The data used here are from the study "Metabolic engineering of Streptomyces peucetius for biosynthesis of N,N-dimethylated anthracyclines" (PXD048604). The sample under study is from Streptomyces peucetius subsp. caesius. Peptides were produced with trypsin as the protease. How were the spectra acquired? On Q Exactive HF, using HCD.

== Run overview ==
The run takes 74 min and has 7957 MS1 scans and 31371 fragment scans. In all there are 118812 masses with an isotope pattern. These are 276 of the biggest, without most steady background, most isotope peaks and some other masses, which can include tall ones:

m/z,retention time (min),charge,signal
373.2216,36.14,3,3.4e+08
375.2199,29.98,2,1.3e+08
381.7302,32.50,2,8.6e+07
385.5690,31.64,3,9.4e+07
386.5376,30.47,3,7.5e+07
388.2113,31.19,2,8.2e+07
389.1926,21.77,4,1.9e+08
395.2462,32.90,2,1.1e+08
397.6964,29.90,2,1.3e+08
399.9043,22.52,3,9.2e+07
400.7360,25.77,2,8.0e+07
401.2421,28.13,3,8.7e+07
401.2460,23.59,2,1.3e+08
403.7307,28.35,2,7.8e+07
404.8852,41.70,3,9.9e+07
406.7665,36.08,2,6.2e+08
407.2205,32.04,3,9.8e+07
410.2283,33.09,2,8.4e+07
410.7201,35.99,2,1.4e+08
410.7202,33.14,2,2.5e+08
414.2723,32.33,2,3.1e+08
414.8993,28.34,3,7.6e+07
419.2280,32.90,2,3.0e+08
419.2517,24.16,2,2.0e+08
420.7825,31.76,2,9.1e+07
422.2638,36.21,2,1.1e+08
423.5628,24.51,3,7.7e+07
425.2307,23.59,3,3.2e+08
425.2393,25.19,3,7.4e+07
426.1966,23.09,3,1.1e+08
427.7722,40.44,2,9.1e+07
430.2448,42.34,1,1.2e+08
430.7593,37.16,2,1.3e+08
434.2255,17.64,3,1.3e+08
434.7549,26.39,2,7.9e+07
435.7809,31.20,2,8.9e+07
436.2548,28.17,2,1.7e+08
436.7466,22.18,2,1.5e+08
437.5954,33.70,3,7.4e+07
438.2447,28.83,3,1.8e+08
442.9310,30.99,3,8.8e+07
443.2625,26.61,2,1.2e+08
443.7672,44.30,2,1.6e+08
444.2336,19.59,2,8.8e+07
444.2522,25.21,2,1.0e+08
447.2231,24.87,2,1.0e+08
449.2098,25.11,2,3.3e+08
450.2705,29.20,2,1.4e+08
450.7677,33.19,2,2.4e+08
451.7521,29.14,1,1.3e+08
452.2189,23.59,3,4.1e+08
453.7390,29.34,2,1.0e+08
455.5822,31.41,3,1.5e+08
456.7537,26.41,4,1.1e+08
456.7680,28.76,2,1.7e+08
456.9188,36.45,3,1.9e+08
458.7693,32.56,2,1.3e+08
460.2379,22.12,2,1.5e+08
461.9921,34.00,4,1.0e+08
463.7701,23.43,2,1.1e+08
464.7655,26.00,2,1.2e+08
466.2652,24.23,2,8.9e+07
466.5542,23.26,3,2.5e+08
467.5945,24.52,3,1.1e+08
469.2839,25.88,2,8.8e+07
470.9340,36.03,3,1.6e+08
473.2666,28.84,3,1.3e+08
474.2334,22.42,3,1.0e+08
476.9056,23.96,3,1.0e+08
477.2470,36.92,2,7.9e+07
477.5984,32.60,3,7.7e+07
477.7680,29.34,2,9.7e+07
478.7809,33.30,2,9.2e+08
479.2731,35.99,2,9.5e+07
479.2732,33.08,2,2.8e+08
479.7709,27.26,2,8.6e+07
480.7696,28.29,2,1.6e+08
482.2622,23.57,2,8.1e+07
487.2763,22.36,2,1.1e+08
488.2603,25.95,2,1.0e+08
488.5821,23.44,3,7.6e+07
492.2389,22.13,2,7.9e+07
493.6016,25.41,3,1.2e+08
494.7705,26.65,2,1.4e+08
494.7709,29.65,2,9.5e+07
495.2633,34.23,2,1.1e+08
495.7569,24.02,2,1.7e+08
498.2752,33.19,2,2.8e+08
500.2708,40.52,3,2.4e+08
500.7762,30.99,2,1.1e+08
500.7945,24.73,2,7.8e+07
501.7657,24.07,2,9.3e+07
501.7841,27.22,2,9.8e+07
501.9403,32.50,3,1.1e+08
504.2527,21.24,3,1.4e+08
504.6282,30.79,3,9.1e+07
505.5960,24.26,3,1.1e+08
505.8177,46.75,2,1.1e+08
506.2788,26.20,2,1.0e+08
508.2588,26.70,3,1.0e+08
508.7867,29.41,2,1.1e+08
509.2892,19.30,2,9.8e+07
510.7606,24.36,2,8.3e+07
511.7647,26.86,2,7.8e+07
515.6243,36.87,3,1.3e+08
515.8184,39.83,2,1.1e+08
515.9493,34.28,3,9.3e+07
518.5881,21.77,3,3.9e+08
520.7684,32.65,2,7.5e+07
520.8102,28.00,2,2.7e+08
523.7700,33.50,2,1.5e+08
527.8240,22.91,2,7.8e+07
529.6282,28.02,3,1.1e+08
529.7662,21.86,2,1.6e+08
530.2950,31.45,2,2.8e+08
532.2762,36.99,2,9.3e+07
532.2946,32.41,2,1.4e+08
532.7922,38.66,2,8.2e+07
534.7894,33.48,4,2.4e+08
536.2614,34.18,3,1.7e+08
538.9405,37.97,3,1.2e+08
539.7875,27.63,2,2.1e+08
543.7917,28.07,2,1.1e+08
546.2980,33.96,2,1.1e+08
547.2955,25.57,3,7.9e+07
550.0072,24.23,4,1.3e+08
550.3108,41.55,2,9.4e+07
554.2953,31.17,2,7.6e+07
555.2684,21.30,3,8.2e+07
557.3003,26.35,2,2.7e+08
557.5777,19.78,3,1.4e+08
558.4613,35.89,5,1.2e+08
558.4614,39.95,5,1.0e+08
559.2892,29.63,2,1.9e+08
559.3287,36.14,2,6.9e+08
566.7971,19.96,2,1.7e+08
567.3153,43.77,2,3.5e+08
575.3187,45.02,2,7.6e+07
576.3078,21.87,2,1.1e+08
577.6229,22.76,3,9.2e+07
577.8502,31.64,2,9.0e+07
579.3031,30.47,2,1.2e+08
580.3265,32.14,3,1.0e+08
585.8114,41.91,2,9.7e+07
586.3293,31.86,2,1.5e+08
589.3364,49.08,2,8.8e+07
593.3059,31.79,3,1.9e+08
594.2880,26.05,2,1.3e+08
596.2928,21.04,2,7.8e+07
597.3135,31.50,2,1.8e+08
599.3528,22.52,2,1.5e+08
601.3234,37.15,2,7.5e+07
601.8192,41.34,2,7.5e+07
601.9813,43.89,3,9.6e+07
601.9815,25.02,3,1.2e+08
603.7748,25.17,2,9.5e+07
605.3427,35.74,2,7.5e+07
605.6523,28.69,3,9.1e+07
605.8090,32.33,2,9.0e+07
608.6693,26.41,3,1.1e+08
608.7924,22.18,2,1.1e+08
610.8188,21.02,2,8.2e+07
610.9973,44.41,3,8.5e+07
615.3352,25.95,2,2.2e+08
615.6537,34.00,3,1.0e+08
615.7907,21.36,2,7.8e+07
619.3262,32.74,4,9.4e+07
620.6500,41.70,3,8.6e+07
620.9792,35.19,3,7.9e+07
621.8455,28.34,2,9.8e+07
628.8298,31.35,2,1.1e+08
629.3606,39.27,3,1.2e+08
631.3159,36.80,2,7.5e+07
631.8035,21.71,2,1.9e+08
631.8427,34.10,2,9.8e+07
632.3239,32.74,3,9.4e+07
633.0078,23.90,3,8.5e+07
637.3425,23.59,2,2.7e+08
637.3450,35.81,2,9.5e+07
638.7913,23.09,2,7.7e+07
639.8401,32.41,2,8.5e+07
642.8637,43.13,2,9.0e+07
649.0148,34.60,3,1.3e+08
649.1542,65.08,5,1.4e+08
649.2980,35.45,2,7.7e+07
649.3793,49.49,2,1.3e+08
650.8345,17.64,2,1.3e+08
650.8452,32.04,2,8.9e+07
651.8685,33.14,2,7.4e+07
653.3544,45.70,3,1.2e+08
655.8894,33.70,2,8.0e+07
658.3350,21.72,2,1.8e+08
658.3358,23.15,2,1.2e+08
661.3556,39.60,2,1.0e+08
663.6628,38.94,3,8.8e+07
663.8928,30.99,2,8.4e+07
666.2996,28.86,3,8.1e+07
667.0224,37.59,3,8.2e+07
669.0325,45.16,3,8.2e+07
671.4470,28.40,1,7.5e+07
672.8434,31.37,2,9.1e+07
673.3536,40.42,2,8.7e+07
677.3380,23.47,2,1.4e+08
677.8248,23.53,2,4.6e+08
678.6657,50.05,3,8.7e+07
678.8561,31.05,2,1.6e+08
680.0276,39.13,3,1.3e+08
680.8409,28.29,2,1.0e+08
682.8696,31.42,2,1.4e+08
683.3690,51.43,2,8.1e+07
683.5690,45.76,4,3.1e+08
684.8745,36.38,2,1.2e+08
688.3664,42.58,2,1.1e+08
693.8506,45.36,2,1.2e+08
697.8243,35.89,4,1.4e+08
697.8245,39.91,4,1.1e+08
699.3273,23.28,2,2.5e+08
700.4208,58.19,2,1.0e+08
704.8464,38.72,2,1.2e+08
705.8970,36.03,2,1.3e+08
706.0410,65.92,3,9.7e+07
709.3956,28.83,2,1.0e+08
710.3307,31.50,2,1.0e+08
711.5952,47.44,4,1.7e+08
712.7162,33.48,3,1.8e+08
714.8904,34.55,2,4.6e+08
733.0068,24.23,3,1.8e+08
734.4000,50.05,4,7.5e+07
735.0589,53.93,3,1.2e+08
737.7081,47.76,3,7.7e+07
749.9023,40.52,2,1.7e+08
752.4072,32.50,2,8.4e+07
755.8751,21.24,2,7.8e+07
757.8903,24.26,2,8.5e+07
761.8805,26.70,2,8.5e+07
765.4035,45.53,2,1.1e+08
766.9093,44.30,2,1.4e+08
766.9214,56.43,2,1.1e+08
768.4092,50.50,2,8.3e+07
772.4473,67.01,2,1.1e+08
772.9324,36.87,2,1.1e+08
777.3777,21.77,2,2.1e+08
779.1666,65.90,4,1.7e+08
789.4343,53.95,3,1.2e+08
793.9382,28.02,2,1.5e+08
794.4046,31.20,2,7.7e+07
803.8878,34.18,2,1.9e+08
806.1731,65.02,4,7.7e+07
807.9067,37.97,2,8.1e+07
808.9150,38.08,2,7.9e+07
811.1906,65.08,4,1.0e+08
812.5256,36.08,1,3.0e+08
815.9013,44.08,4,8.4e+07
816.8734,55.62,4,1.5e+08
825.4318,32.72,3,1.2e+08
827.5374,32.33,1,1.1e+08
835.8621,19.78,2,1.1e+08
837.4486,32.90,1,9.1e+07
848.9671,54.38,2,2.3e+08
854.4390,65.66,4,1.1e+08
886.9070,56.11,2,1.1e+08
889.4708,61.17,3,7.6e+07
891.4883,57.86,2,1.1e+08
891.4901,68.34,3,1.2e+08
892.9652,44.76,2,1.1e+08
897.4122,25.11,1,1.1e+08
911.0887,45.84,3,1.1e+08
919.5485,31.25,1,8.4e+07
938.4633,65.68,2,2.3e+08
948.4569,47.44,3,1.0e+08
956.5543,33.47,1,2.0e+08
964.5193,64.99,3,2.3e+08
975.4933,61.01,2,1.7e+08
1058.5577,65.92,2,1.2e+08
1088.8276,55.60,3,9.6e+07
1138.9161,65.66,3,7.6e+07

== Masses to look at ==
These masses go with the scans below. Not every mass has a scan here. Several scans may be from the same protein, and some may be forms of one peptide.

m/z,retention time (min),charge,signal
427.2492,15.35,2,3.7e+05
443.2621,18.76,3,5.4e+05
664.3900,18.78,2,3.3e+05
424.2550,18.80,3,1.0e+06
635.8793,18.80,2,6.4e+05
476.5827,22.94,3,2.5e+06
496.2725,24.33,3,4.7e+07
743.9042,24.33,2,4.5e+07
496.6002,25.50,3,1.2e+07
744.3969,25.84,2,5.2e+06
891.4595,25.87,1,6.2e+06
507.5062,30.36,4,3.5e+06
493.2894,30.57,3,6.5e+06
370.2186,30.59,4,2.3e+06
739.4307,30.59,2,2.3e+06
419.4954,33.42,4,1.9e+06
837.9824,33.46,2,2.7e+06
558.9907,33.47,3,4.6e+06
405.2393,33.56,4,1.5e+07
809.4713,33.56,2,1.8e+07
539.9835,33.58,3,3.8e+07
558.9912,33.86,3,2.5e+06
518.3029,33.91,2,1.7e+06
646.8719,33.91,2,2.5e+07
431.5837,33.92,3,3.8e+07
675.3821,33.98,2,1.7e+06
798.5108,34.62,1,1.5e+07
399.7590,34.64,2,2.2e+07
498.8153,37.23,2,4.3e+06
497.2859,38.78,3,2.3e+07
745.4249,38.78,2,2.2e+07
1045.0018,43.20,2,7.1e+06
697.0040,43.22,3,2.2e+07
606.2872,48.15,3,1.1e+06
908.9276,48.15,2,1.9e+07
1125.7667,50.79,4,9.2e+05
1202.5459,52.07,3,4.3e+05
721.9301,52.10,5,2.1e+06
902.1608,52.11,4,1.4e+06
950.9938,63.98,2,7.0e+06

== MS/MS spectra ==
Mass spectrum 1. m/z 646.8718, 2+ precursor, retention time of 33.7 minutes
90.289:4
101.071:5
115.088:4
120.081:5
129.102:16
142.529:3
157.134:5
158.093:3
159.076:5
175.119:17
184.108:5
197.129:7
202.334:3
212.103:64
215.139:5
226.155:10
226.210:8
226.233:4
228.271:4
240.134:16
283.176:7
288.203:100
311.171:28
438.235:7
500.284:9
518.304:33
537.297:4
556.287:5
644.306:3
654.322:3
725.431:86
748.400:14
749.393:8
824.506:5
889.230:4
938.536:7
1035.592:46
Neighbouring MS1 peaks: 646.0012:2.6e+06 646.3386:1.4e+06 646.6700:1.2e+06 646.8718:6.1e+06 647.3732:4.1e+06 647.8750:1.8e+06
Sequence: ASVPNVPKPDLR
Posterior probability: 99%
Assigned peaks: 288.203 is y2 | 725.431 is y6 | 212.103 is internal PN | 1035.592 is y9 | 518.304 is y9²⁺ | 311.171 is internal VPN | 175.119 is y1 | 240.134 is b3-H2O | 226.155 is internal PK | 500.284 is y4 | 197.129 is internal VP | 438.235 is internal PKPD | 938.536 is y8 | 824.506 is y7 | 184.108 is internal PN-CO | 159.076 is b2 | 158.093 is y1-NH3

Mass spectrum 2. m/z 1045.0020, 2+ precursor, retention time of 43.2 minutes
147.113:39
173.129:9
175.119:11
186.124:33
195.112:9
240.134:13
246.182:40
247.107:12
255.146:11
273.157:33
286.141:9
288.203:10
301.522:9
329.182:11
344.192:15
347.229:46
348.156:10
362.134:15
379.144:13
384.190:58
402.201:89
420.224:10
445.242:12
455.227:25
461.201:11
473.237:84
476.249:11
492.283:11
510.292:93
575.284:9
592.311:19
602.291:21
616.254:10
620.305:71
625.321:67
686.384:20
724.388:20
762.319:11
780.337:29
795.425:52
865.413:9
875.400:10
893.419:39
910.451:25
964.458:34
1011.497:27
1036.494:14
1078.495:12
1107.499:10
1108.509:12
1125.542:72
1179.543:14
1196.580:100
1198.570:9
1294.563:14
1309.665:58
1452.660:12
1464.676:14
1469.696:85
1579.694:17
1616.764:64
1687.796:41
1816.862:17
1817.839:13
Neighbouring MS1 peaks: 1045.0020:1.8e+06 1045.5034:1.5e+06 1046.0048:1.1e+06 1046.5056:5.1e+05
Sequence: SGKEAFC[Carbamidomethyl]LANTDAVDYTVK
Posterior probability: 99%
Assigned peaks: 1196.580 is y11 | 510.292 is y4 | 402.201 is b4 | 1469.696 is y13 | 473.237 is b5 | 1125.542 is y10 | 620.305 is b6 | 625.321 is y5 | 1616.764 is y14 | 384.190 is b4-H2O | 1309.665 is y12 | 795.425 is y7 | 347.229 is y3 | 1687.796 is y15 | 246.182 is y2 | 893.419 is b8 | 147.113 is y1 | 964.458 is b9 | 273.157 is b3 | 186.124 is internal GK | 780.337 is b7 | 1011.497 is y9 | 455.227 is b5-H2O | 910.451 is y8 | 602.291 is b6-H2O | 724.388 is y6 | 592.311 is a6 | 1816.862 is y16 | 1579.694 is b15 | 1036.494 is parent-NH3²⁺ | 1294.563 is b12 | 1464.676 is b14 | 1179.543 is b11 | 379.144 is internal AFC[Carbamidomethyl] | 1078.495 is b10 | 1452.660 is y13-NH3 | 1108.509 is y10-NH3 | 445.242 is a5 | 492.283 is y4-H2O | 476.249 is internal KEAF | 329.182 is internal KEA | 255.146 is b3-H2O | 762.319 is b7-H2O | 348.156 is internal EAF | 875.400 is b8-H2O | 286.141 is internal DAV

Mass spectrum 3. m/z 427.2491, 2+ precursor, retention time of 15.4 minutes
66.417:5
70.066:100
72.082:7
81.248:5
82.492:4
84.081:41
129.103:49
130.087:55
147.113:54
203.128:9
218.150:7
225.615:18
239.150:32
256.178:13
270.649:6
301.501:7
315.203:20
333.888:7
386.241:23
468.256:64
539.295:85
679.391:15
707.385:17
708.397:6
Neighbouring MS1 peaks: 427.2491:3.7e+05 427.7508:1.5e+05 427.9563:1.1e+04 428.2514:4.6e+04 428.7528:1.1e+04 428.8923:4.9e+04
Sequence: VRPDAPAK
Posterior probability: 99%
Assigned peaks: 70.066 is imm. P | 539.295 is b5 | 468.256 is b4 | 130.087 is y1-NH3 | 147.113 is y1 | 129.103 is y1-H2O | 84.081 is imm. K-NH3 | 239.150 is b2-NH3 | 386.241 is y4 | 315.203 is y3 | 707.385 is b7 | 679.391 is a7 | 256.178 is b2 | 218.150 is y2 | 72.082 is imm. V

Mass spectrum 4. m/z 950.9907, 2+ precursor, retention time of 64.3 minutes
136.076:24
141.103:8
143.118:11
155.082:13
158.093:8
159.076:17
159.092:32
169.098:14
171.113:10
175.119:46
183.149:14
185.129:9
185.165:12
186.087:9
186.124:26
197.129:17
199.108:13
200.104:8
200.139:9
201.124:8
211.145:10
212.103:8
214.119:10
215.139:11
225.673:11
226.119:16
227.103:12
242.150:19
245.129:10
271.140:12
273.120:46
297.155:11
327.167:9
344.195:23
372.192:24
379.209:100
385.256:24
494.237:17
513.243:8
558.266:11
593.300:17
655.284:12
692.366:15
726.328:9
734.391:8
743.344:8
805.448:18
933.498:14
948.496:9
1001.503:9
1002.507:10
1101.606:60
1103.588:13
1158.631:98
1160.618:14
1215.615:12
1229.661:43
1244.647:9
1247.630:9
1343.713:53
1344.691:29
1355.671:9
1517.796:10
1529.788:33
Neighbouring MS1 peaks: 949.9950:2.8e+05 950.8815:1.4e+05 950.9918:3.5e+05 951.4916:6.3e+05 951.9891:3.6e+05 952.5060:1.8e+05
Sequence: SANVWNAGPAQLVVDGFR
Posterior probability: 99%
Assigned peaks: 379.209 is y3 | 1158.631 is y11 | 1101.606 is y10 | 1343.713 is y13 | 273.120 is b3 | 175.119 is y1 | 1229.661 is y12 | 1529.788 is y14 | 159.092 is imm. W | 186.124 is internal NV-CO | 372.192 is b4 | 344.195 is a4 | 242.150 is internal QL | 805.448 is y7 | 494.237 is y4 | 593.300 is y5 | 159.076 is b2 | 226.119 is internal AGP | 692.366 is y6 | 169.098 is internal PA | 933.498 is y8 | 155.082 is internal GP | 655.284 is b6-NH3 | 558.266 is b5 | 297.155 is internal PAQ | 214.119 is internal NV | 245.129 is a3 | 726.328 is b7-NH3 | 186.087 is internal AN | 141.103 is internal PA-CO | 200.104 is internal AQ | 743.344 is b7 | 158.093 is y1-NH3

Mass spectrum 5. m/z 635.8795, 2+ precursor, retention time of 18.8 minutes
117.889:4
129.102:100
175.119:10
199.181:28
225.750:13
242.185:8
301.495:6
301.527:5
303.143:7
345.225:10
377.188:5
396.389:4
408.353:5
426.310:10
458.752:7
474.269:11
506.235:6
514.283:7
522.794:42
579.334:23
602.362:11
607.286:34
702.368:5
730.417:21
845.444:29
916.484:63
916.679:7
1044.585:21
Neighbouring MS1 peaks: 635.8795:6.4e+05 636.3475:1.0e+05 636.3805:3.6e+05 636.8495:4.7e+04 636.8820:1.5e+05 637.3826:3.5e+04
Sequence: LLKADQKEAVR
Posterior probability: 99%
Assigned peaks: 916.484 is y8 | 522.794 is y9²⁺ | 845.444 is y7 | 199.181 is a2 | 579.334 is y10²⁺ | 730.417 is y6 | 1044.585 is y9 | 602.362 is y5 | 474.269 is y4 | 175.119 is y1 | 426.310 is b4 | 345.225 is y3 | 242.185 is internal LK | 514.283 is y9-NH3²⁺ | 458.752 is y8²⁺

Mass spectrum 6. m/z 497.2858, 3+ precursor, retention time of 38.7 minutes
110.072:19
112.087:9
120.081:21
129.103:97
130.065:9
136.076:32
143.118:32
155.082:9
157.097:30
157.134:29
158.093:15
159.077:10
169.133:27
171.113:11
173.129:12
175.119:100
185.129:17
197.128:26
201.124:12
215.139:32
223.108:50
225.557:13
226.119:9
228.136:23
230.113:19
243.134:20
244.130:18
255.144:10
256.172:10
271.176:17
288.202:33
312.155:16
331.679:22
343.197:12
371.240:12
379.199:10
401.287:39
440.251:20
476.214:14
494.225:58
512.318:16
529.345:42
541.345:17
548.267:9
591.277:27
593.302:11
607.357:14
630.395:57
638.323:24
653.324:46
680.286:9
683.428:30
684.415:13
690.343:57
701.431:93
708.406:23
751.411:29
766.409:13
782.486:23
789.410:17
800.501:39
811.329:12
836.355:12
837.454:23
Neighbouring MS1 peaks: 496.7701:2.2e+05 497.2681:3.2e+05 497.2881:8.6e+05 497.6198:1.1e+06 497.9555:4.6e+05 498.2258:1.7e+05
Sequence: SYKDPVVATQIIR
Posterior probability: 99%
Assigned peaks: 175.119 is y1 | 701.431 is y6 | 494.225 is b4 | 690.343 is b6 | 630.395 is y5 | 223.108 is a2 | 529.345 is y4 | 800.501 is y7 | 401.287 is y3 | 288.202 is y2 | 143.118 is internal VA-CO | 136.076 is imm. Y | 683.428 is y6-H2O | 591.277 is b5 | 169.133 is internal PV-CO | 197.128 is internal PV | 782.486 is y7-H2O | 440.251 is internal KDPV | 230.113 is internal TQ | 244.130 is internal KD | 789.410 is b7 | 271.176 is y2-NH3 | 512.318 is y4-NH3 | 312.155 is internal DPV | 158.093 is y1-NH3 | 476.214 is b4-H2O | 684.415 is y6-NH3 | 343.197 is internal TQI | 171.113 is internal VA | 593.302 is b11-NH3²⁺ | 379.199 is b3 | 112.087 is imm. R-NH3

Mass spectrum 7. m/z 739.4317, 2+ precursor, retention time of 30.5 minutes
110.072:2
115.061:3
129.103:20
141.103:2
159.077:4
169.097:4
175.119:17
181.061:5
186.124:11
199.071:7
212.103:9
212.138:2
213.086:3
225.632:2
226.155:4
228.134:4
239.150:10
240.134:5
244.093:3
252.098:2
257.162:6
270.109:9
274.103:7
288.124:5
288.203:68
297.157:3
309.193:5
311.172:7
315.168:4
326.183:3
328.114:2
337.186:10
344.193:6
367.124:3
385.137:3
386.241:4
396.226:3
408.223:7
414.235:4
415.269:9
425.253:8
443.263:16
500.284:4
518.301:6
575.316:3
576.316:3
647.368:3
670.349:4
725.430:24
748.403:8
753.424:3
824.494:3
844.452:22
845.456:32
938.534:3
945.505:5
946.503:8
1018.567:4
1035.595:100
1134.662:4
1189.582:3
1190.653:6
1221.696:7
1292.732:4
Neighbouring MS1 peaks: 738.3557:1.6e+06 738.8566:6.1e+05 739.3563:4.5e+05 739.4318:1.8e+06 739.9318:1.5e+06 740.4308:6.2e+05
Against scan 1, the neutral mass is about 185.12 Da heavier. Recurring here: scan 1's y1, y2, y4, y6, y7, y8, y9 and y9²⁺. Moved by the same mass: that scan's b2 to 344.193 (b4 here).
Sequence: GKASVPNVPKPDLR
Posterior probability: 99%
Assigned peaks: 1035.595 is y9 | 288.203 is y2 | 725.430 is y6 | 175.119 is y1 | 443.263 is b5 | 186.124 is b2 | 239.150 is b3-H2O | 415.269 is a5 | 212.103 is internal PN | 425.253 is b5-H2O | 1221.696 is y11 | 311.172 is internal VPN | 408.223 is internal PNVP | 257.162 is b3 | 1190.653 is b12 | 344.193 is b4 | 518.301 is y9²⁺ | 240.134 is b3-NH3 | 226.155 is internal PK | 1018.567 is y9-NH3 | 500.284 is y4 | 159.077 is internal AS | 1292.732 is y12 | 169.097 is b2-NH3 | 1134.662 is y10 | 386.241 is internal KASV | 326.183 is b4-H2O | 938.534 is y8 | 753.424 is b8 | 213.086 is internal PD | 824.494 is y7

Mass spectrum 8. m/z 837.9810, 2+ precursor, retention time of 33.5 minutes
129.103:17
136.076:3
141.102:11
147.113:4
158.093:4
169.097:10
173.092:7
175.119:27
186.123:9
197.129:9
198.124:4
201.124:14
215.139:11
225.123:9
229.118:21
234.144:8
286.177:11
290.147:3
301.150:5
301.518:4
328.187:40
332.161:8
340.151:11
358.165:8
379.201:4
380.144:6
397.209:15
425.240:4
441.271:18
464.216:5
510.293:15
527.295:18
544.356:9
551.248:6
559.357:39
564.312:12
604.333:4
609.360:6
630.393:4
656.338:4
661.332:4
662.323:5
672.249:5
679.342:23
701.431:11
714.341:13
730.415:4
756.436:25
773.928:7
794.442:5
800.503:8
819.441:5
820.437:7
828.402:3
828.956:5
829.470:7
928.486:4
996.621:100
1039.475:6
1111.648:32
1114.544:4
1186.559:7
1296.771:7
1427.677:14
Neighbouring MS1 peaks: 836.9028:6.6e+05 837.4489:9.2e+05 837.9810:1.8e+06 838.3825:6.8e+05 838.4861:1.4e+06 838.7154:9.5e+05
Relative to scan 6, this peptide measures about 185.11 Da heavier. Shared peaks include that scan's y1, y5, y6 and y7. Shifted by that mass: scan 6's b3 to 564.312 (b4 here), b4 to 679.342 (b5 here).
Sequence: KSYK[Carbamidomethyl]DPVVATQIIR
Posterior probability: 90%
Assigned peaks: 996.621 is y9 | 1111.648 is y10 | 175.119 is y1 | 679.342 is b5 | 564.312 is b4 | 701.431 is y6 | 800.503 is y7 | 1296.771 is y11 | 829.470 is parent-NH3²⁺ | 773.928 is y13²⁺ | 551.248 is internal SYK[Carbamidomethyl]D | 464.216 is internal YK[Carbamidomethyl]D | 301.150 is internal ATQ | 662.323 is b5-NH3 | 730.415 is y12²⁺ | 379.201 is b3 | 630.393 is y5 | 158.093 is y1-NH3 | 661.332 is b5-H2O | 198.124 is b2-H2O | 136.076 is imm. Y

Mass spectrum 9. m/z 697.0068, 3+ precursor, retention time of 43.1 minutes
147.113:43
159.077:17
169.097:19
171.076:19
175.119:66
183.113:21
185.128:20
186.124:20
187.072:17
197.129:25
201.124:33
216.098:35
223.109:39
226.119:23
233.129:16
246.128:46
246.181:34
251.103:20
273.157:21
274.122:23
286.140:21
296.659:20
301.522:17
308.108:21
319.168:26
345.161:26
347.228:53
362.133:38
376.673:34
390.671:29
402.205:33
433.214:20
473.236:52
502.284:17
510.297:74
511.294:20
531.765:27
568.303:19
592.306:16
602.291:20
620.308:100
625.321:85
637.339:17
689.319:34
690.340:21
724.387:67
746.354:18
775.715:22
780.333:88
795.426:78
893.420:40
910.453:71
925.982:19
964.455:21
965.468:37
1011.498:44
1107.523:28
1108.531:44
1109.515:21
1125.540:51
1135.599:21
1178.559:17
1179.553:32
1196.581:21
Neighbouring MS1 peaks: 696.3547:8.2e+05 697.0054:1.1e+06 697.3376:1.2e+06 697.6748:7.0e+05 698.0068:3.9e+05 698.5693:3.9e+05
Same neutral mass as scan 2, in a different charge state and at about the same time. The peaks in common include that scan's y4, y5, y6, y7, y8, y9, y10 and y11.
Sequence: SGKEAFC[Carbamidomethyl]LANTDAVDYTVK
Posterior probability: 99%
Assigned peaks: 620.308 is b6 | 780.333 is b7 | 625.321 is y5 | 795.426 is y7 | 510.297 is y4 | 910.453 is y8 | 724.387 is y6 | 347.228 is y3 | 473.236 is b5 | 1125.540 is y10 | 246.128 is internal C[Carbamidomethyl]L-CO | 1108.531 is y10-NH3 | 1011.498 is y9 | 147.113 is y1 | 893.420 is b8 | 216.098 is internal NT | 246.181 is y2 | 201.124 is internal TV | 402.205 is b4 | 1179.553 is b11 | 390.671 is b7²⁺ | 1107.523 is y10-H2O | 345.161 is internal C[Carbamidomethyl]LA | 274.122 is internal C[Carbamidomethyl]L | 1196.581 is y11 | 286.140 is internal DAV | 183.113 is internal TV-H2O | 964.455 is b9 | 273.157 is b3 | 308.108 is internal FC[Carbamidomethyl] | 185.128 is internal LA | 186.124 is internal GK | 602.291 is b6-H2O | 1178.559 is y11-H2O | 187.072 is internal DA | 159.077 is internal DA-CO | 592.306 is a6

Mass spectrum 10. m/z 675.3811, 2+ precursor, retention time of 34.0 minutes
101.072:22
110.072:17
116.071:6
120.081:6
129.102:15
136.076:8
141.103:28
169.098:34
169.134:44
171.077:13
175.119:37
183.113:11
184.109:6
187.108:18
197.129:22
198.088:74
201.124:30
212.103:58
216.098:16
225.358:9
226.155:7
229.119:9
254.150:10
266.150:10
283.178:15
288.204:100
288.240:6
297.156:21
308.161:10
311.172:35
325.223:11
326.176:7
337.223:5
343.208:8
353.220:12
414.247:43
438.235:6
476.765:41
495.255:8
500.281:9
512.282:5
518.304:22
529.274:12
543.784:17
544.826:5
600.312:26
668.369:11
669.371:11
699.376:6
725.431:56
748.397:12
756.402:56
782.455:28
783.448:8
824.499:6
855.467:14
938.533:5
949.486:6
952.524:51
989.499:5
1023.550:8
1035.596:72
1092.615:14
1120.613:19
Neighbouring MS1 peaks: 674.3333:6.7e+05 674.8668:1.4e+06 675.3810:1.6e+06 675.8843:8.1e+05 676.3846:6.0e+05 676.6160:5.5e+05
Sequence: no peptide assigned

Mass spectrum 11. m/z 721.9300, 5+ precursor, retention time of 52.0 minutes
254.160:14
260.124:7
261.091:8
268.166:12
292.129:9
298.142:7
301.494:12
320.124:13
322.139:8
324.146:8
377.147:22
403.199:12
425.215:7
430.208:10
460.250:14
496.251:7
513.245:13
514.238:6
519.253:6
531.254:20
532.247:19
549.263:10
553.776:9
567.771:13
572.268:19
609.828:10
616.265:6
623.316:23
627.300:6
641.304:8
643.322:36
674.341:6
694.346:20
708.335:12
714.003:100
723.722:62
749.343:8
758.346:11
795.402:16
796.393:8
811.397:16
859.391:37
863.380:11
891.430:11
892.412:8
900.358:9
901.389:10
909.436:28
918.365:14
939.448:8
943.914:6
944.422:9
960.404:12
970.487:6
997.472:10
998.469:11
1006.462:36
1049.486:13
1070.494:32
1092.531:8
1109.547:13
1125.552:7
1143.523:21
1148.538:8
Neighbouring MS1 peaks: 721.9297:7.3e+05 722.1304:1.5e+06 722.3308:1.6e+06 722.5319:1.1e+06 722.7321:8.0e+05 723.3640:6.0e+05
Sequence: QVGYTPTGTMEWDPRPGHEHWHFTDFASYR
Posterior probability: 90%
Assigned peaks: 714.003 is b19³⁺ | 859.391 is y7 | 1006.462 is y8 | 643.322 is y5 | 1070.494 is b19²⁺ | 1143.523 is y9 | 531.254 is b5-H2O | 572.268 is y9²⁺ | 532.247 is b5-NH3 | 758.346 is y6 | 430.208 is y7²⁺ | 549.263 is b5 | 944.422 is y15²⁺ iso1 | 322.139 is internal GYT | 425.215 is y3 | 496.251 is y4 | 943.914 is y15²⁺ | 674.341 is internal PRPGHE
Probable second peptide in the scan: TGTPAEVATEVSLNTAYGVER [z=3] - 260.124 is b3 | 460.250 is y4 | 623.316 is y5 | 795.402 is y7

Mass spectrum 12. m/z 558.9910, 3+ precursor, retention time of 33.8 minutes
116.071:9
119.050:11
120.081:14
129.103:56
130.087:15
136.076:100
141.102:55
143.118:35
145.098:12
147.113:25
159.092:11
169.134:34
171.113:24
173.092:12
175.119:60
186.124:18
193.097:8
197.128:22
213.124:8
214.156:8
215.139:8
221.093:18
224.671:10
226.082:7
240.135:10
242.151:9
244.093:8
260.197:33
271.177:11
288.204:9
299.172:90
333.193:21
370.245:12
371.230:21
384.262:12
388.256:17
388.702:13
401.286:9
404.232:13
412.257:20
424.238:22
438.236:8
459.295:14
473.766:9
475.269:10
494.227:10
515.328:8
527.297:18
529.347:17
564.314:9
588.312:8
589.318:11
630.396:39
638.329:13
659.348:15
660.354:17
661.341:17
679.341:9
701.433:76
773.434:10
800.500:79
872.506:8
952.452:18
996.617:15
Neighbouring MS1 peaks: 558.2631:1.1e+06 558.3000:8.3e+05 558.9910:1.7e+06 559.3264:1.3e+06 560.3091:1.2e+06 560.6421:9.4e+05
Sequence: KSYK[Carbamidomethyl]DPVVATQIIR
Posterior probability: 35%
Alternatives: [Carbamidomethyl]-KSYKDPVVATQIIR (30%); K[Carbamidomethyl]SYKDPVVATQIIR (15%)
Assigned peaks (top candidate): 136.076 is imm. Y | 800.500 is y7 | 701.433 is y6 | 175.119 is y1 | 630.396 is y5 | 371.230 is internal VVAT | 529.347 is y4 | 661.341 is b5-H2O | 996.617 is y9 | 388.702 is b6²⁺ | 384.262 is y3-NH3 | 271.177 is y2-NH3 | 288.204 is y2 | 679.341 is b5 | 401.286 is y3 | 564.314 is b4 | 438.236 is b7²⁺

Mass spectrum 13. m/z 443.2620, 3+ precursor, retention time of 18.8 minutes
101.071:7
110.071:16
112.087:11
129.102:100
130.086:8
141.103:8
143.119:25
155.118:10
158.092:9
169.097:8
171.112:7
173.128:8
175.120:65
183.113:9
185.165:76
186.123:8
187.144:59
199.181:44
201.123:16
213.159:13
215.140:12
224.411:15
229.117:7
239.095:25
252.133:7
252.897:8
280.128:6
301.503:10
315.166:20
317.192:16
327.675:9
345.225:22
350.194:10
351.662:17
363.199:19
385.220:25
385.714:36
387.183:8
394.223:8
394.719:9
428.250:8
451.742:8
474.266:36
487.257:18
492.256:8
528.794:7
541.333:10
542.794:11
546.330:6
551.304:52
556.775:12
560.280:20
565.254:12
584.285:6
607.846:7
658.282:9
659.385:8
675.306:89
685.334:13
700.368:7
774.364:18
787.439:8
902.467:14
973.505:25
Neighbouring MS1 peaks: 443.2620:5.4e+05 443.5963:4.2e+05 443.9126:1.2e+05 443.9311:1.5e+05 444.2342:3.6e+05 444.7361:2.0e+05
Against scan 5, this peptide measures about 57.02 Da heavier. The peaks in common include scan 5's y1, y3 and y4. Moved by the same mass, divided by the ion's charge: that scan's y5 to 659.385, y6 to 787.439, y7 to 902.467, y8 to 973.505, y8²⁺ to 487.257.
Sequence: LLKADQK[Carbamidomethyl]EAVR
Posterior probability: 90%
Assigned peaks: 175.120 is y1 | 551.304 is y9²⁺ | 199.181 is a2 | 385.714 is y6-NH3²⁺ | 474.266 is y4 | 385.220 is y6-H2O²⁺ | 973.505 is y8 | 345.225 is y3 | 315.166 is internal KAD | 487.257 is y8²⁺ | 902.467 is y7 | 112.087 is imm. R-NH3 | 542.794 is y9-NH3²⁺ | 541.333 is b5 | 158.092 is y1-NH3 | 394.223 is y6²⁺ | 428.250 is internal LKAD | 659.385 is y5 | 787.439 is y6 | 451.742 is y7²⁺ | 101.071 is imm. Q | 607.846 is y10²⁺

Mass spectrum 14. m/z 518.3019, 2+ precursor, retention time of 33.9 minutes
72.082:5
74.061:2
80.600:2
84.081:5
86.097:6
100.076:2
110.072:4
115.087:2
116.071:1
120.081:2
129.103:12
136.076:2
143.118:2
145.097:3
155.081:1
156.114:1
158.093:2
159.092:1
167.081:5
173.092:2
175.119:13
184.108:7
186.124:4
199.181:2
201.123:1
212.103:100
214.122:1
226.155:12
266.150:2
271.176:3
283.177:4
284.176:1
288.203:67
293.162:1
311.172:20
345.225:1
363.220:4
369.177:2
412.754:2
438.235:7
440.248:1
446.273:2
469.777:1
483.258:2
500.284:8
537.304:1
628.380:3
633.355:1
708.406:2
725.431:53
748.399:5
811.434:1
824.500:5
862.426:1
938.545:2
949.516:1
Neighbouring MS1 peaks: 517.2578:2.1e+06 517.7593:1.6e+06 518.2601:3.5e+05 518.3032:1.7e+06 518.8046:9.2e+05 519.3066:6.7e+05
Compared with scan 1, this peptide measures about 257.14 Da lighter. The two peak together, so the shorter may have broken off the longer in the ion source. Shared peaks include scan 1's y1, y2, y4, y6, y7 and y8.
Sequence: PNVPKPDLR
Posterior probability: 99%
Assigned peaks: 212.103 is b2 | 288.203 is y2 | 725.431 is y6 | 311.172 is b3 | 175.119 is y1 | 226.155 is internal PK | 500.284 is y4 | 184.108 is a2 | 438.235 is internal PKPD | 86.097 is imm. L/I | 748.399 is b7 | 824.500 is y7 | 72.082 is imm. V | 84.081 is imm. K-NH3 | 283.177 is a3 | 363.220 is y6²⁺ | 271.176 is y2-NH3 | 628.380 is y5 | 483.258 is y4-NH3 | 938.545 is y8 | 412.754 is y7²⁺ | 708.406 is y6-NH3 | 158.093 is y1-NH3 | 293.162 is b3-H2O | 469.777 is y8²⁺

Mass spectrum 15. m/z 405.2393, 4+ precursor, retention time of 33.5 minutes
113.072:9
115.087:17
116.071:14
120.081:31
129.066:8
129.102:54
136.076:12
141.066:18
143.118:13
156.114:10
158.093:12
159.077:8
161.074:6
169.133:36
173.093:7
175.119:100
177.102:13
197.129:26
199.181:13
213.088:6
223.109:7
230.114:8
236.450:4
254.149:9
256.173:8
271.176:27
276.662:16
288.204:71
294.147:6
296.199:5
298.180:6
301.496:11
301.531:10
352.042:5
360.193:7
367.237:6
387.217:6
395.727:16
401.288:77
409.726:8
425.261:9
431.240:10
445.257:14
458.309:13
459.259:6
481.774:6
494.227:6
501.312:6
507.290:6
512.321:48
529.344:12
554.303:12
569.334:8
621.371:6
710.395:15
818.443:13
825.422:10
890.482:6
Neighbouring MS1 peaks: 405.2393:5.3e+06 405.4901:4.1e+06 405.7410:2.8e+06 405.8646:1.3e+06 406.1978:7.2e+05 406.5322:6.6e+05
Compared with scan 6, this peptide measures about 128.09 Da heavier. The peaks in common include scan 6's y1, y2, y3 and y4. Moved by the same mass: scan 6's b3 to 507.290 (b4 here), b6 to 818.443 (b7 here).
Sequence: KSYKDPVVATQIIR
Posterior probability: 99%
Assigned peaks: 175.119 is y1 | 401.288 is y3 | 288.204 is y2 | 512.321 is y4-NH3 | 169.133 is internal PV-CO | 271.176 is y2-NH3 | 197.129 is internal PV | 818.443 is b7 | 529.344 is y4 | 158.093 is y1-NH3 | 136.076 is imm. Y | 254.149 is b4²⁺ | 409.726 is b7²⁺ | 230.114 is internal TQ | 173.093 is internal AT | 360.193 is b6²⁺ | 494.227 is internal SYKD | 459.259 is b8²⁺ | 507.290 is b4 | 367.237 is internal PVVA | 213.088 is internal DP | 296.199 is internal PVV
Probable second peptide in the scan: ADGFDGVEHLR [z=3] - 425.261 is y3 | 554.303 is y4 | 710.395 is y6 | 825.422 is y7

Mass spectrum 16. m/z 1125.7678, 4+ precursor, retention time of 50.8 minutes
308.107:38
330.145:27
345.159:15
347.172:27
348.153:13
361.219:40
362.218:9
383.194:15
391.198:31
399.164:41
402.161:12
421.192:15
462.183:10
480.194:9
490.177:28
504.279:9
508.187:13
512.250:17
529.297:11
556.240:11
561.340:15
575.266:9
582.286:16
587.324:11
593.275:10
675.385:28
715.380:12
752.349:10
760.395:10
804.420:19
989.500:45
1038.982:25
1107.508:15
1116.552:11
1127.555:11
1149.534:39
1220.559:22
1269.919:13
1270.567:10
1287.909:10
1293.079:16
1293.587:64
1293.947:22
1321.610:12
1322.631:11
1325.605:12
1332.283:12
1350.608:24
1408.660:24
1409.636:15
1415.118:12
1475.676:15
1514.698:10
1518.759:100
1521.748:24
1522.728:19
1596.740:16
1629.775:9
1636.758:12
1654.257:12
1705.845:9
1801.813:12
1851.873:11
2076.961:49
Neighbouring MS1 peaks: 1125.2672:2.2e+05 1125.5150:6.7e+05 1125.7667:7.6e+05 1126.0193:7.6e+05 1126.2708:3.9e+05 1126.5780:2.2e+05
Sequence: EAFC[Carbamidomethyl]LANTDAVDYTVKNANWHPENTDLSTAC[Carbamidomethyl]GQENSISVR isolated at M+2
Posterior probability: 80%
Assigned peaks: 1293.587 is y23²⁺ | 989.500 is y9 | 361.219 is y3 | 1149.534 is y10 | 675.385 is y6 | 490.177 is b4-H2O | 330.145 is b3-H2O | 1350.608 is y24²⁺ | 1408.660 is y13 | 1521.748 is y14 | 1220.559 is y11 | 804.420 is y7 | 561.340 is y5 | 345.159 is internal C[Carbamidomethyl]LA | 421.192 is internal FC[Carbamidomethyl]L | 508.187 is b4 | 348.153 is b3 | 402.161 is internal ANTD | 1321.610 is y12 | 1636.758 is y15 | 1851.873 is y17 | 1514.698 is y27²⁺ | 575.266 is y10²⁺ | 480.194 is a4

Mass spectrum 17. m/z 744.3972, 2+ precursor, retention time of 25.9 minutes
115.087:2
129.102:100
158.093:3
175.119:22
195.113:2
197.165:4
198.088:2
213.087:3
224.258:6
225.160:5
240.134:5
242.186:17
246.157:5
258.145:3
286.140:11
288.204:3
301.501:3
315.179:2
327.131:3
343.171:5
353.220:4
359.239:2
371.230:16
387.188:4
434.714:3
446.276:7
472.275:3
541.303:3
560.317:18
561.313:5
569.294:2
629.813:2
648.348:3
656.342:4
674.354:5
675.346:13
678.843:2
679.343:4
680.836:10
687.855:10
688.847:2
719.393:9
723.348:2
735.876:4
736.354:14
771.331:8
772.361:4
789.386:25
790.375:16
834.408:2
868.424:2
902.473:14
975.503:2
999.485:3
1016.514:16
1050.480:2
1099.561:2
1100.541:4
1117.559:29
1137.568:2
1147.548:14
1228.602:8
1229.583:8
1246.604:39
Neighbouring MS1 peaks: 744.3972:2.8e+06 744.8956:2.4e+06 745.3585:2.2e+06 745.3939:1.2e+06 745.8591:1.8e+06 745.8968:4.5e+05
Sequence: LKETNLNN[Deamidated]NSALR
Posterior probability: 80%
Alternatives: LKETNLN[Deamidated]NNSALR (15%)
Assigned peaks (top candidate): 1246.604 is y11 | 1117.559 is y10 | 789.386 is y7 | 175.119 is y1 | 560.317 is y5 | 242.186 is b2 | 371.230 is b3 | 1016.514 is y9 | 902.473 is y8 | 675.346 is y6 | 687.855 is y12²⁺ | 1228.602 is y11-H2O | 1229.583 is y11-NH3 | 446.276 is y4 | 240.134 is internal KE-H2O | 225.160 is b2-NH3 | 772.361 is y7-NH3 | 735.876 is parent-NH3²⁺ | 353.220 is b3-H2O | 679.343 is y12-NH3²⁺ | 1100.541 is y10-NH3 | 158.093 is y1-NH3 | 288.204 is y2 | 472.275 is b4 | 258.145 is internal KE | 999.485 is y9-NH3 | 359.239 is y3 | 569.294 is b5-NH3 | 678.843 is y12-H2O²⁺ | 1099.561 is y10-H2O

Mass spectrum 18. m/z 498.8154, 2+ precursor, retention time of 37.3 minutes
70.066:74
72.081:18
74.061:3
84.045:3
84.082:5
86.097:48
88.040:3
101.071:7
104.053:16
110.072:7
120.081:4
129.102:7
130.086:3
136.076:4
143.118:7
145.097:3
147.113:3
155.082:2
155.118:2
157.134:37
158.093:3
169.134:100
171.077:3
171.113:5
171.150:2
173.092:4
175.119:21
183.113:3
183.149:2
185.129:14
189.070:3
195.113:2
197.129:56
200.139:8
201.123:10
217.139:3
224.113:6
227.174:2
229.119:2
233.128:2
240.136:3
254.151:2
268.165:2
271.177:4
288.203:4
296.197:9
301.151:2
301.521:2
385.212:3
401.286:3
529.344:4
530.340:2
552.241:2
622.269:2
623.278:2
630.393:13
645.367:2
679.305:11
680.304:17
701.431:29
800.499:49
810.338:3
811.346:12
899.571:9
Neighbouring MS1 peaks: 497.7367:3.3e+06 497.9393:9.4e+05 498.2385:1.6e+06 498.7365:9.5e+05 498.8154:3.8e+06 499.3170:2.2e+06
Relative to scan 6, this peptide measures about 493.22 Da lighter. The peaks in common include that scan's y1, y2, y3, y4, y5, y6 and y7. Moved by the same mass: scan 6's b6 to 197.129 (b2 here), b7 to 296.197 (b3 here).
Sequence: PVVATQIIR
Posterior probability: 99%
Assigned peaks: 169.134 is a2 | 70.066 is imm. P | 197.129 is b2 | 800.499 is y7 | 86.097 is imm. L/I | 701.431 is y6 | 175.119 is y1 | 72.081 is imm. V | 630.393 is y5 | 296.197 is b3 | 899.571 is y8 | 143.118 is internal VA-CO | 101.071 is imm. Q | 171.113 is internal VA | 529.344 is y4 | 173.092 is internal AT | 288.203 is y2 | 271.177 is y2-NH3 | 84.045 is imm. Q-NH3 | 74.061 is imm. T | 401.286 is y3 | 145.097 is internal AT-CO | 158.093 is y1-NH3 | 301.151 is internal ATQ | 155.082 is internal AT-H2O | 227.174 is internal II

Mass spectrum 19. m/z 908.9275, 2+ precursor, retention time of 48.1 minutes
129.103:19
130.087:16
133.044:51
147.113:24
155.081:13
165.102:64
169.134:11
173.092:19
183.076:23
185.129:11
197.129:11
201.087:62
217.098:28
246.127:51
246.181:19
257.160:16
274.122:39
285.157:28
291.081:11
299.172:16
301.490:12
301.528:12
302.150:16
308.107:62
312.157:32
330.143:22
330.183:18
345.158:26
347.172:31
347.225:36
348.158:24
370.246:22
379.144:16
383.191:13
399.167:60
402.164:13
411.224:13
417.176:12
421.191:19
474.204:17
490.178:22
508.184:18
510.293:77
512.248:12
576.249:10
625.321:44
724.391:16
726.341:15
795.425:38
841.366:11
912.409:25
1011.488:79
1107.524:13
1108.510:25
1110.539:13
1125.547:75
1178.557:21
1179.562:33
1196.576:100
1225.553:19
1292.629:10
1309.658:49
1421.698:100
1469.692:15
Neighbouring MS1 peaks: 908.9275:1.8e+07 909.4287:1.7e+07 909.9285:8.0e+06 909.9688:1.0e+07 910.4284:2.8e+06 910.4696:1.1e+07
Compared with scan 2, the neutral mass is about 272.15 Da lighter. The peaks in common include scan 2's y5, y6, y7, y9, y10, y11, y12 and y13. Moved by the same mass: scan 2's b5 to 201.087 (b2 here), b6 to 348.158 (b3 here), b7 to 508.184 (b4 here).
Sequence: EAFC[Carbamidomethyl]LANTDAVDYTVK
Posterior probability: 99%
Assigned peaks: 1196.576 is y11 | 1011.488 is y9 | 510.293 is y4 | 1125.547 is y10 | 201.087 is b2 | 308.107 is internal FC[Carbamidomethyl] | 246.127 is internal C[Carbamidomethyl]L-CO | 133.044 is imm. C(cam) | 1309.658 is y12 | 625.321 is y5 | 274.122 is internal C[Carbamidomethyl]L | 795.425 is y7 | 347.225 is y3 | 1179.562 is y11-NH3 | 345.158 is internal C[Carbamidomethyl]LA | 1108.510 is y10-NH3 | 147.113 is y1 | 348.158 is b3 | 183.076 is b2-H2O | 490.178 is b4-H2O | 330.143 is b3-H2O | 1178.557 is y11-H2O | 129.103 is y1-H2O | 173.092 is a2 | 246.181 is y2 | 421.191 is internal FC[Carbamidomethyl]L | 508.184 is b4 | 379.144 is internal AFC[Carbamidomethyl] | 130.087 is y1-NH3 | 724.391 is y6 | 299.172 is internal LAN | 1469.692 is y13 | 726.341 is y13-H2O²⁺ | 1107.524 is y10-H2O | 402.164 is internal ANTD | 185.129 is internal LA | 1292.629 is y12-NH3

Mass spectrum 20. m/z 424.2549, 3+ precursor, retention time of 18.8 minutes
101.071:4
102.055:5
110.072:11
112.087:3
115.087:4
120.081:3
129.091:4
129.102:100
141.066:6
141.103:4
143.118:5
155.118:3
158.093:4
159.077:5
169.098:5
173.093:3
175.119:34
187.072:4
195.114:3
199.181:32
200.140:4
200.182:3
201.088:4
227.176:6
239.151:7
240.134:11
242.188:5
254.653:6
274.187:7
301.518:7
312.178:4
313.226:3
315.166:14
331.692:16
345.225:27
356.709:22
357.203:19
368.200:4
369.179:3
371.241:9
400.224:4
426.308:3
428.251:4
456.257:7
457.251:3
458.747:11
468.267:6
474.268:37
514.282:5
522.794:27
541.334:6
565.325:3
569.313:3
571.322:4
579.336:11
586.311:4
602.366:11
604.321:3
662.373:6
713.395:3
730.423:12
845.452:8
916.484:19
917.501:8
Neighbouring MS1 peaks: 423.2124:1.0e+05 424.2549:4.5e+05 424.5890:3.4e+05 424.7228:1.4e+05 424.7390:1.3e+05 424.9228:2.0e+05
Same neutral mass as scan 5, at another charge and at about the same time. Recurring here: that scan's y4, y5, y6, y7, y8, y8²⁺, y9²⁺ and y10²⁺.
Sequence: LLKADQKEAVR
Posterior probability: 99%
Assigned peaks: 474.268 is y4 | 175.119 is y1 | 199.181 is a2 | 345.225 is y3 | 522.794 is y9²⁺ | 356.709 is y6-H2O²⁺ | 357.203 is y6-NH3²⁺ | 916.484 is y8 | 315.166 is internal KAD | 730.423 is y6 | 458.747 is y8²⁺ | 602.366 is y5 | 579.336 is y10²⁺ | 845.452 is y7 | 456.257 is y4-H2O | 274.187 is y2 | 541.334 is b5 | 227.176 is b2 | 159.077 is internal AD-CO | 242.188 is internal LK | 514.282 is y9-NH3²⁺ | 102.055 is imm. E | 200.140 is internal KA | 187.072 is internal AD | 101.071 is imm. Q | 428.251 is internal LKAD | 158.093 is y1-NH3 | 201.088 is internal EA | 713.395 is y6-NH3 | 426.308 is b4 | 173.093 is internal EA-CO | 313.226 is internal LKA | 112.087 is imm. R-NH3

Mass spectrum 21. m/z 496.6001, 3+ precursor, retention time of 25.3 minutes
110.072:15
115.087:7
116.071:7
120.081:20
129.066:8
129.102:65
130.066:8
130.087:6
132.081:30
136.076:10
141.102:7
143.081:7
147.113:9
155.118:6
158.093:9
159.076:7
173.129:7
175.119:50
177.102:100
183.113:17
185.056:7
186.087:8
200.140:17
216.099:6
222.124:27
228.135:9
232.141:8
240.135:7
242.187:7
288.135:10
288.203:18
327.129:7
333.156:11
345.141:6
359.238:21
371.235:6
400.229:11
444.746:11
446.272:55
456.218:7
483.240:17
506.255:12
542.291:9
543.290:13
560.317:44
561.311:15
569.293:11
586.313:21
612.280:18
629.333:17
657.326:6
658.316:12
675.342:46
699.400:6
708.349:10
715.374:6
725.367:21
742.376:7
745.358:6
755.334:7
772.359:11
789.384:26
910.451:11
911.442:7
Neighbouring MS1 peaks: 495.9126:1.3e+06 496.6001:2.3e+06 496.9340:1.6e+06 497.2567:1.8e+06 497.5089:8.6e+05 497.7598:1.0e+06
Sequence: LKETNLNN[Deamidated]NSALR
Posterior probability: 95%
Assigned peaks: 446.272 is y4 | 175.119 is y1 | 675.342 is y6 | 560.317 is y5 | 789.384 is y7 | 359.238 is y3 | 586.313 is b5 | 288.203 is y2 | 543.290 is y5-NH3 | 658.316 is y6-NH3 | 910.451 is b8-H2O | 569.293 is b5-NH3 | 772.359 is y7-NH3 | 158.093 is y1-NH3 | 911.442 is b8-NH3 | 242.187 is b2 | 327.129 is internal ETN-H2O | 657.326 is b12²⁺ | 345.141 is internal ETN | 699.400 is b6 | 371.235 is b3

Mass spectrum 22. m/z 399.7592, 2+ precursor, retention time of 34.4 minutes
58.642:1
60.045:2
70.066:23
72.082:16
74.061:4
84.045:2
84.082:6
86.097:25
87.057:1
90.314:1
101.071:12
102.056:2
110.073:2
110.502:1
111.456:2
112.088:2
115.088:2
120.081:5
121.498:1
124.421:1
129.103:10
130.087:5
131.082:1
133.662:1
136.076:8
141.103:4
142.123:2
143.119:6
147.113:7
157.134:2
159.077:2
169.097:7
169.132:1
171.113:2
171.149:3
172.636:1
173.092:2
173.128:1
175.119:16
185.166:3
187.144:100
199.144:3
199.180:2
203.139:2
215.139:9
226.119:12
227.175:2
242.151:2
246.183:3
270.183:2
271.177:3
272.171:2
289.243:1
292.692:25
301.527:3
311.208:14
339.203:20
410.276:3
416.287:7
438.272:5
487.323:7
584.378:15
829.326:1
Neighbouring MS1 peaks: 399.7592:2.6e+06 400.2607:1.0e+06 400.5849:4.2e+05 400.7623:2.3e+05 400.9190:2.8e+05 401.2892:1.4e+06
Sequence: TLPAGLVK
Posterior probability: 98%
Assigned peaks: 187.144 is a2 | 86.097 is imm. L/I | 292.692 is y6²⁺ | 70.066 is imm. P | 339.203 is internal LPAG | 72.082 is imm. V | 584.378 is y6 | 226.119 is internal PAG | 129.103 is y1-H2O | 215.139 is b2 | 416.287 is y4 | 147.113 is y1 | 487.323 is y5 | 169.097 is internal PA | 143.119 is internal GL-CO | 84.082 is imm. K-NH3 | 130.087 is y1-NH3 | 438.272 is internal PAGLV | 141.103 is internal PA-CO | 74.061 is a1 | 246.183 is y2 | 242.151 is internal AGL | 171.113 is internal GL | 270.183 is internal GLV

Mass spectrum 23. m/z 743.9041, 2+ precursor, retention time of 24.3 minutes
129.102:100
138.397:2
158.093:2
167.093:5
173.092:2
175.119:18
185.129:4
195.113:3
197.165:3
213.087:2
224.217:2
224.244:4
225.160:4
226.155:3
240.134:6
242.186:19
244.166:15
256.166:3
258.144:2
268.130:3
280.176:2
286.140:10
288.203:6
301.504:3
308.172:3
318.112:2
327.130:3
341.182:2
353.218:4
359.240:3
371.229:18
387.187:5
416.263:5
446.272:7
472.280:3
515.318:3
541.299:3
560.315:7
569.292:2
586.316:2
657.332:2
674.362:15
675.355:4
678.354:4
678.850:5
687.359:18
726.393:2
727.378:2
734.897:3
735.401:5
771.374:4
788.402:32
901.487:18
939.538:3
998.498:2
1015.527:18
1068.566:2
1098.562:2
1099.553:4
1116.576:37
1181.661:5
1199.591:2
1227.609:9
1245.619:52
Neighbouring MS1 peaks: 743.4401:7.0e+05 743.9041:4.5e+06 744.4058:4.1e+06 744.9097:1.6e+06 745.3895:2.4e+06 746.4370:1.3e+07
Against scan 21, this peptide measures about 0.98 Da lighter. The peaks in common include that scan's b2, b3, b5, y1, y2, y3, y4 and y5. Moved by the same mass: scan 21's y6 to 674.362, y7 to 788.402.
Sequence: LKETNLNNNSALR
Posterior probability: 99%
Assigned peaks: 1245.619 is y11 | 1116.576 is y10 | 788.402 is y7 | 242.186 is b2 | 175.119 is y1 | 687.359 is y12²⁺ | 1015.527 is y9 | 901.487 is y8 | 371.229 is b3 | 674.362 is y6 | 1227.609 is y11-H2O | 560.315 is y5 | 446.272 is y4 | 240.134 is internal KE-H2O | 288.203 is y2 | 678.850 is y12-NH3²⁺ | 771.374 is y7-NH3 | 225.160 is b2-NH3 | 678.354 is y12-H2O²⁺ | 353.218 is b3-H2O | 1099.553 is y10-NH3 | 185.129 is internal AL | 359.240 is y3 | 734.897 is parent-H2O²⁺ | 472.280 is b4 | 998.498 is y9-NH3 | 258.144 is internal KE | 1098.562 is y10-H2O | 586.316 is b5 | 158.093 is y1-NH3 | 657.332 is y6-NH3 | 569.292 is b5-NH3

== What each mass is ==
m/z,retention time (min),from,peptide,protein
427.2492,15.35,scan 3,VRPDAPAK,Lysyl oxidase family protein (A0ABY6IB94)
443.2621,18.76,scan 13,LLKADQK[Carbamidomethyl]EAVR,Lysyl oxidase family protein (A0ABY6IB94)
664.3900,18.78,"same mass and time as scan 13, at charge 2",LLKADQK[Carbamidomethyl]EAVR,Lysyl oxidase family protein (A0ABY6IB94)
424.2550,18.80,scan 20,LLKADQKEAVR,Lysyl oxidase family protein (A0ABY6IB94)
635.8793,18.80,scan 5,LLKADQKEAVR,Lysyl oxidase family protein (A0ABY6IB94)
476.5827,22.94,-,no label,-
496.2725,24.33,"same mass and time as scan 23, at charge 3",LKETNLNNNSALR,Lysyl oxidase family protein (A0ABY6IB94)
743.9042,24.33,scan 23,LKETNLNNNSALR,Lysyl oxidase family protein (A0ABY6IB94)
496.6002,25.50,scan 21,LKETNLNN[Deamidated]NSALR,Lysyl oxidase family protein (A0ABY6IB94)
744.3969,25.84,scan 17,LKETNLNN[Deamidated]NSALR (site uncertain),Lysyl oxidase family protein (A0ABY6IB94)
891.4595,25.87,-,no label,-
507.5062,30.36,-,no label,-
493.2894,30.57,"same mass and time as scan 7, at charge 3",GKASVPNVPKPDLR,Lysyl oxidase family protein (A0ABY6IB94)
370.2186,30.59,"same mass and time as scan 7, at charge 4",GKASVPNVPKPDLR,Lysyl oxidase family protein (A0ABY6IB94)
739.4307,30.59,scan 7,GKASVPNVPKPDLR,Lysyl oxidase family protein (A0ABY6IB94)
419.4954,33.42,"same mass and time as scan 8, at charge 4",KSYK[Carbamidomethyl]DPVVATQIIR,Lysyl oxidase family protein (A0ABY6IB94)
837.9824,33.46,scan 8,KSYK[Carbamidomethyl]DPVVATQIIR,Lysyl oxidase family protein (A0ABY6IB94)
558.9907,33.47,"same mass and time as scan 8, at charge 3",KSYK[Carbamidomethyl]DPVVATQIIR,Lysyl oxidase family protein (A0ABY6IB94)
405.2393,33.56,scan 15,KSYKDPVVATQIIR,Lysyl oxidase family protein (A0ABY6IB94)
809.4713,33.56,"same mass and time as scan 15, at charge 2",KSYKDPVVATQIIR,Lysyl oxidase family protein (A0ABY6IB94)
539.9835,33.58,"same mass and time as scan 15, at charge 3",KSYKDPVVATQIIR,Lysyl oxidase family protein (A0ABY6IB94)
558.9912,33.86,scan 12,KSYK[Carbamidomethyl]DPVVATQIIR (site uncertain),Lysyl oxidase family protein (A0ABY6IB94)
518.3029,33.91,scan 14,PNVPKPDLR,Lysyl oxidase family protein (A0ABY6IB94)
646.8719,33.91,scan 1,ASVPNVPKPDLR,Lysyl oxidase family protein (A0ABY6IB94)
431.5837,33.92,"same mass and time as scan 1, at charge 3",ASVPNVPKPDLR,Lysyl oxidase family protein (A0ABY6IB94)
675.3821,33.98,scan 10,no label,-
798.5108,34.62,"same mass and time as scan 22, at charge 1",TLPAGLVK,Lysyl oxidase family protein (A0ABY6IB94)
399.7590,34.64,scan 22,TLPAGLVK,Lysyl oxidase family protein (A0ABY6IB94)
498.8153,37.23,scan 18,PVVATQIIR,Lysyl oxidase family protein (A0ABY6IB94)
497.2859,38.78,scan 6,SYKDPVVATQIIR,Lysyl oxidase family protein (A0ABY6IB94)
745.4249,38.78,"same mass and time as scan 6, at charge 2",SYKDPVVATQIIR,Lysyl oxidase family protein (A0ABY6IB94)
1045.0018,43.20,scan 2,SGKEAFC[Carbamidomethyl]LANTDAVDYTVK,Lysyl oxidase family protein (A0ABY6IB94)
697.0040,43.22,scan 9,SGKEAFC[Carbamidomethyl]LANTDAVDYTVK,Lysyl oxidase family protein (A0ABY6IB94)
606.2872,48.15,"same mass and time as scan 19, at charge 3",EAFC[Carbamidomethyl]LANTDAVDYTVK,Lysyl oxidase family protein (A0ABY6IB94)
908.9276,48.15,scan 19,EAFC[Carbamidomethyl]LANTDAVDYTVK,Lysyl oxidase family protein (A0ABY6IB94)
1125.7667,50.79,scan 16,EAFC[Carbamidomethyl]LANTDAVDYTVKNANWHPENTDLSTAC[Carbamidomethyl]GQENSISVR isolated at M+2 (uncertain),"Lysyl oxidase family protein (A0ABY6IB94), if the peptide is right"
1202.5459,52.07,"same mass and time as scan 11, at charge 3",QVGYTPTGTMEWDPRPGHEHWHFTDFASYR,Lysyl oxidase family protein (A0ABY6IB94)
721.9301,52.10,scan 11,QVGYTPTGTMEWDPRPGHEHWHFTDFASYR,Lysyl oxidase family protein (A0ABY6IB94)
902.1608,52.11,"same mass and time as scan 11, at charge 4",QVGYTPTGTMEWDPRPGHEHWHFTDFASYR,Lysyl oxidase family protein (A0ABY6IB94)
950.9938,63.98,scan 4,SANVWNAGPAQLVVDGFR,Lysyl oxidase family protein (A0ABY6IB94)

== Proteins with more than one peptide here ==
- Scans 1, 2, 3, 4, 5, 6, 7, 8, 9, 11, 12, 13, 14, 15, 17, 18, 19, 20, 21, 22 and 23: 14 peptides of Lysyl oxidase family protein (OGH68_17655, A0ABY6IB94). These scans cover residues 84-97, 106-113, 150-157, 340-353, 378-395, 415-474 and 540-552 of its 576 residues. Scan 16 may belong here too.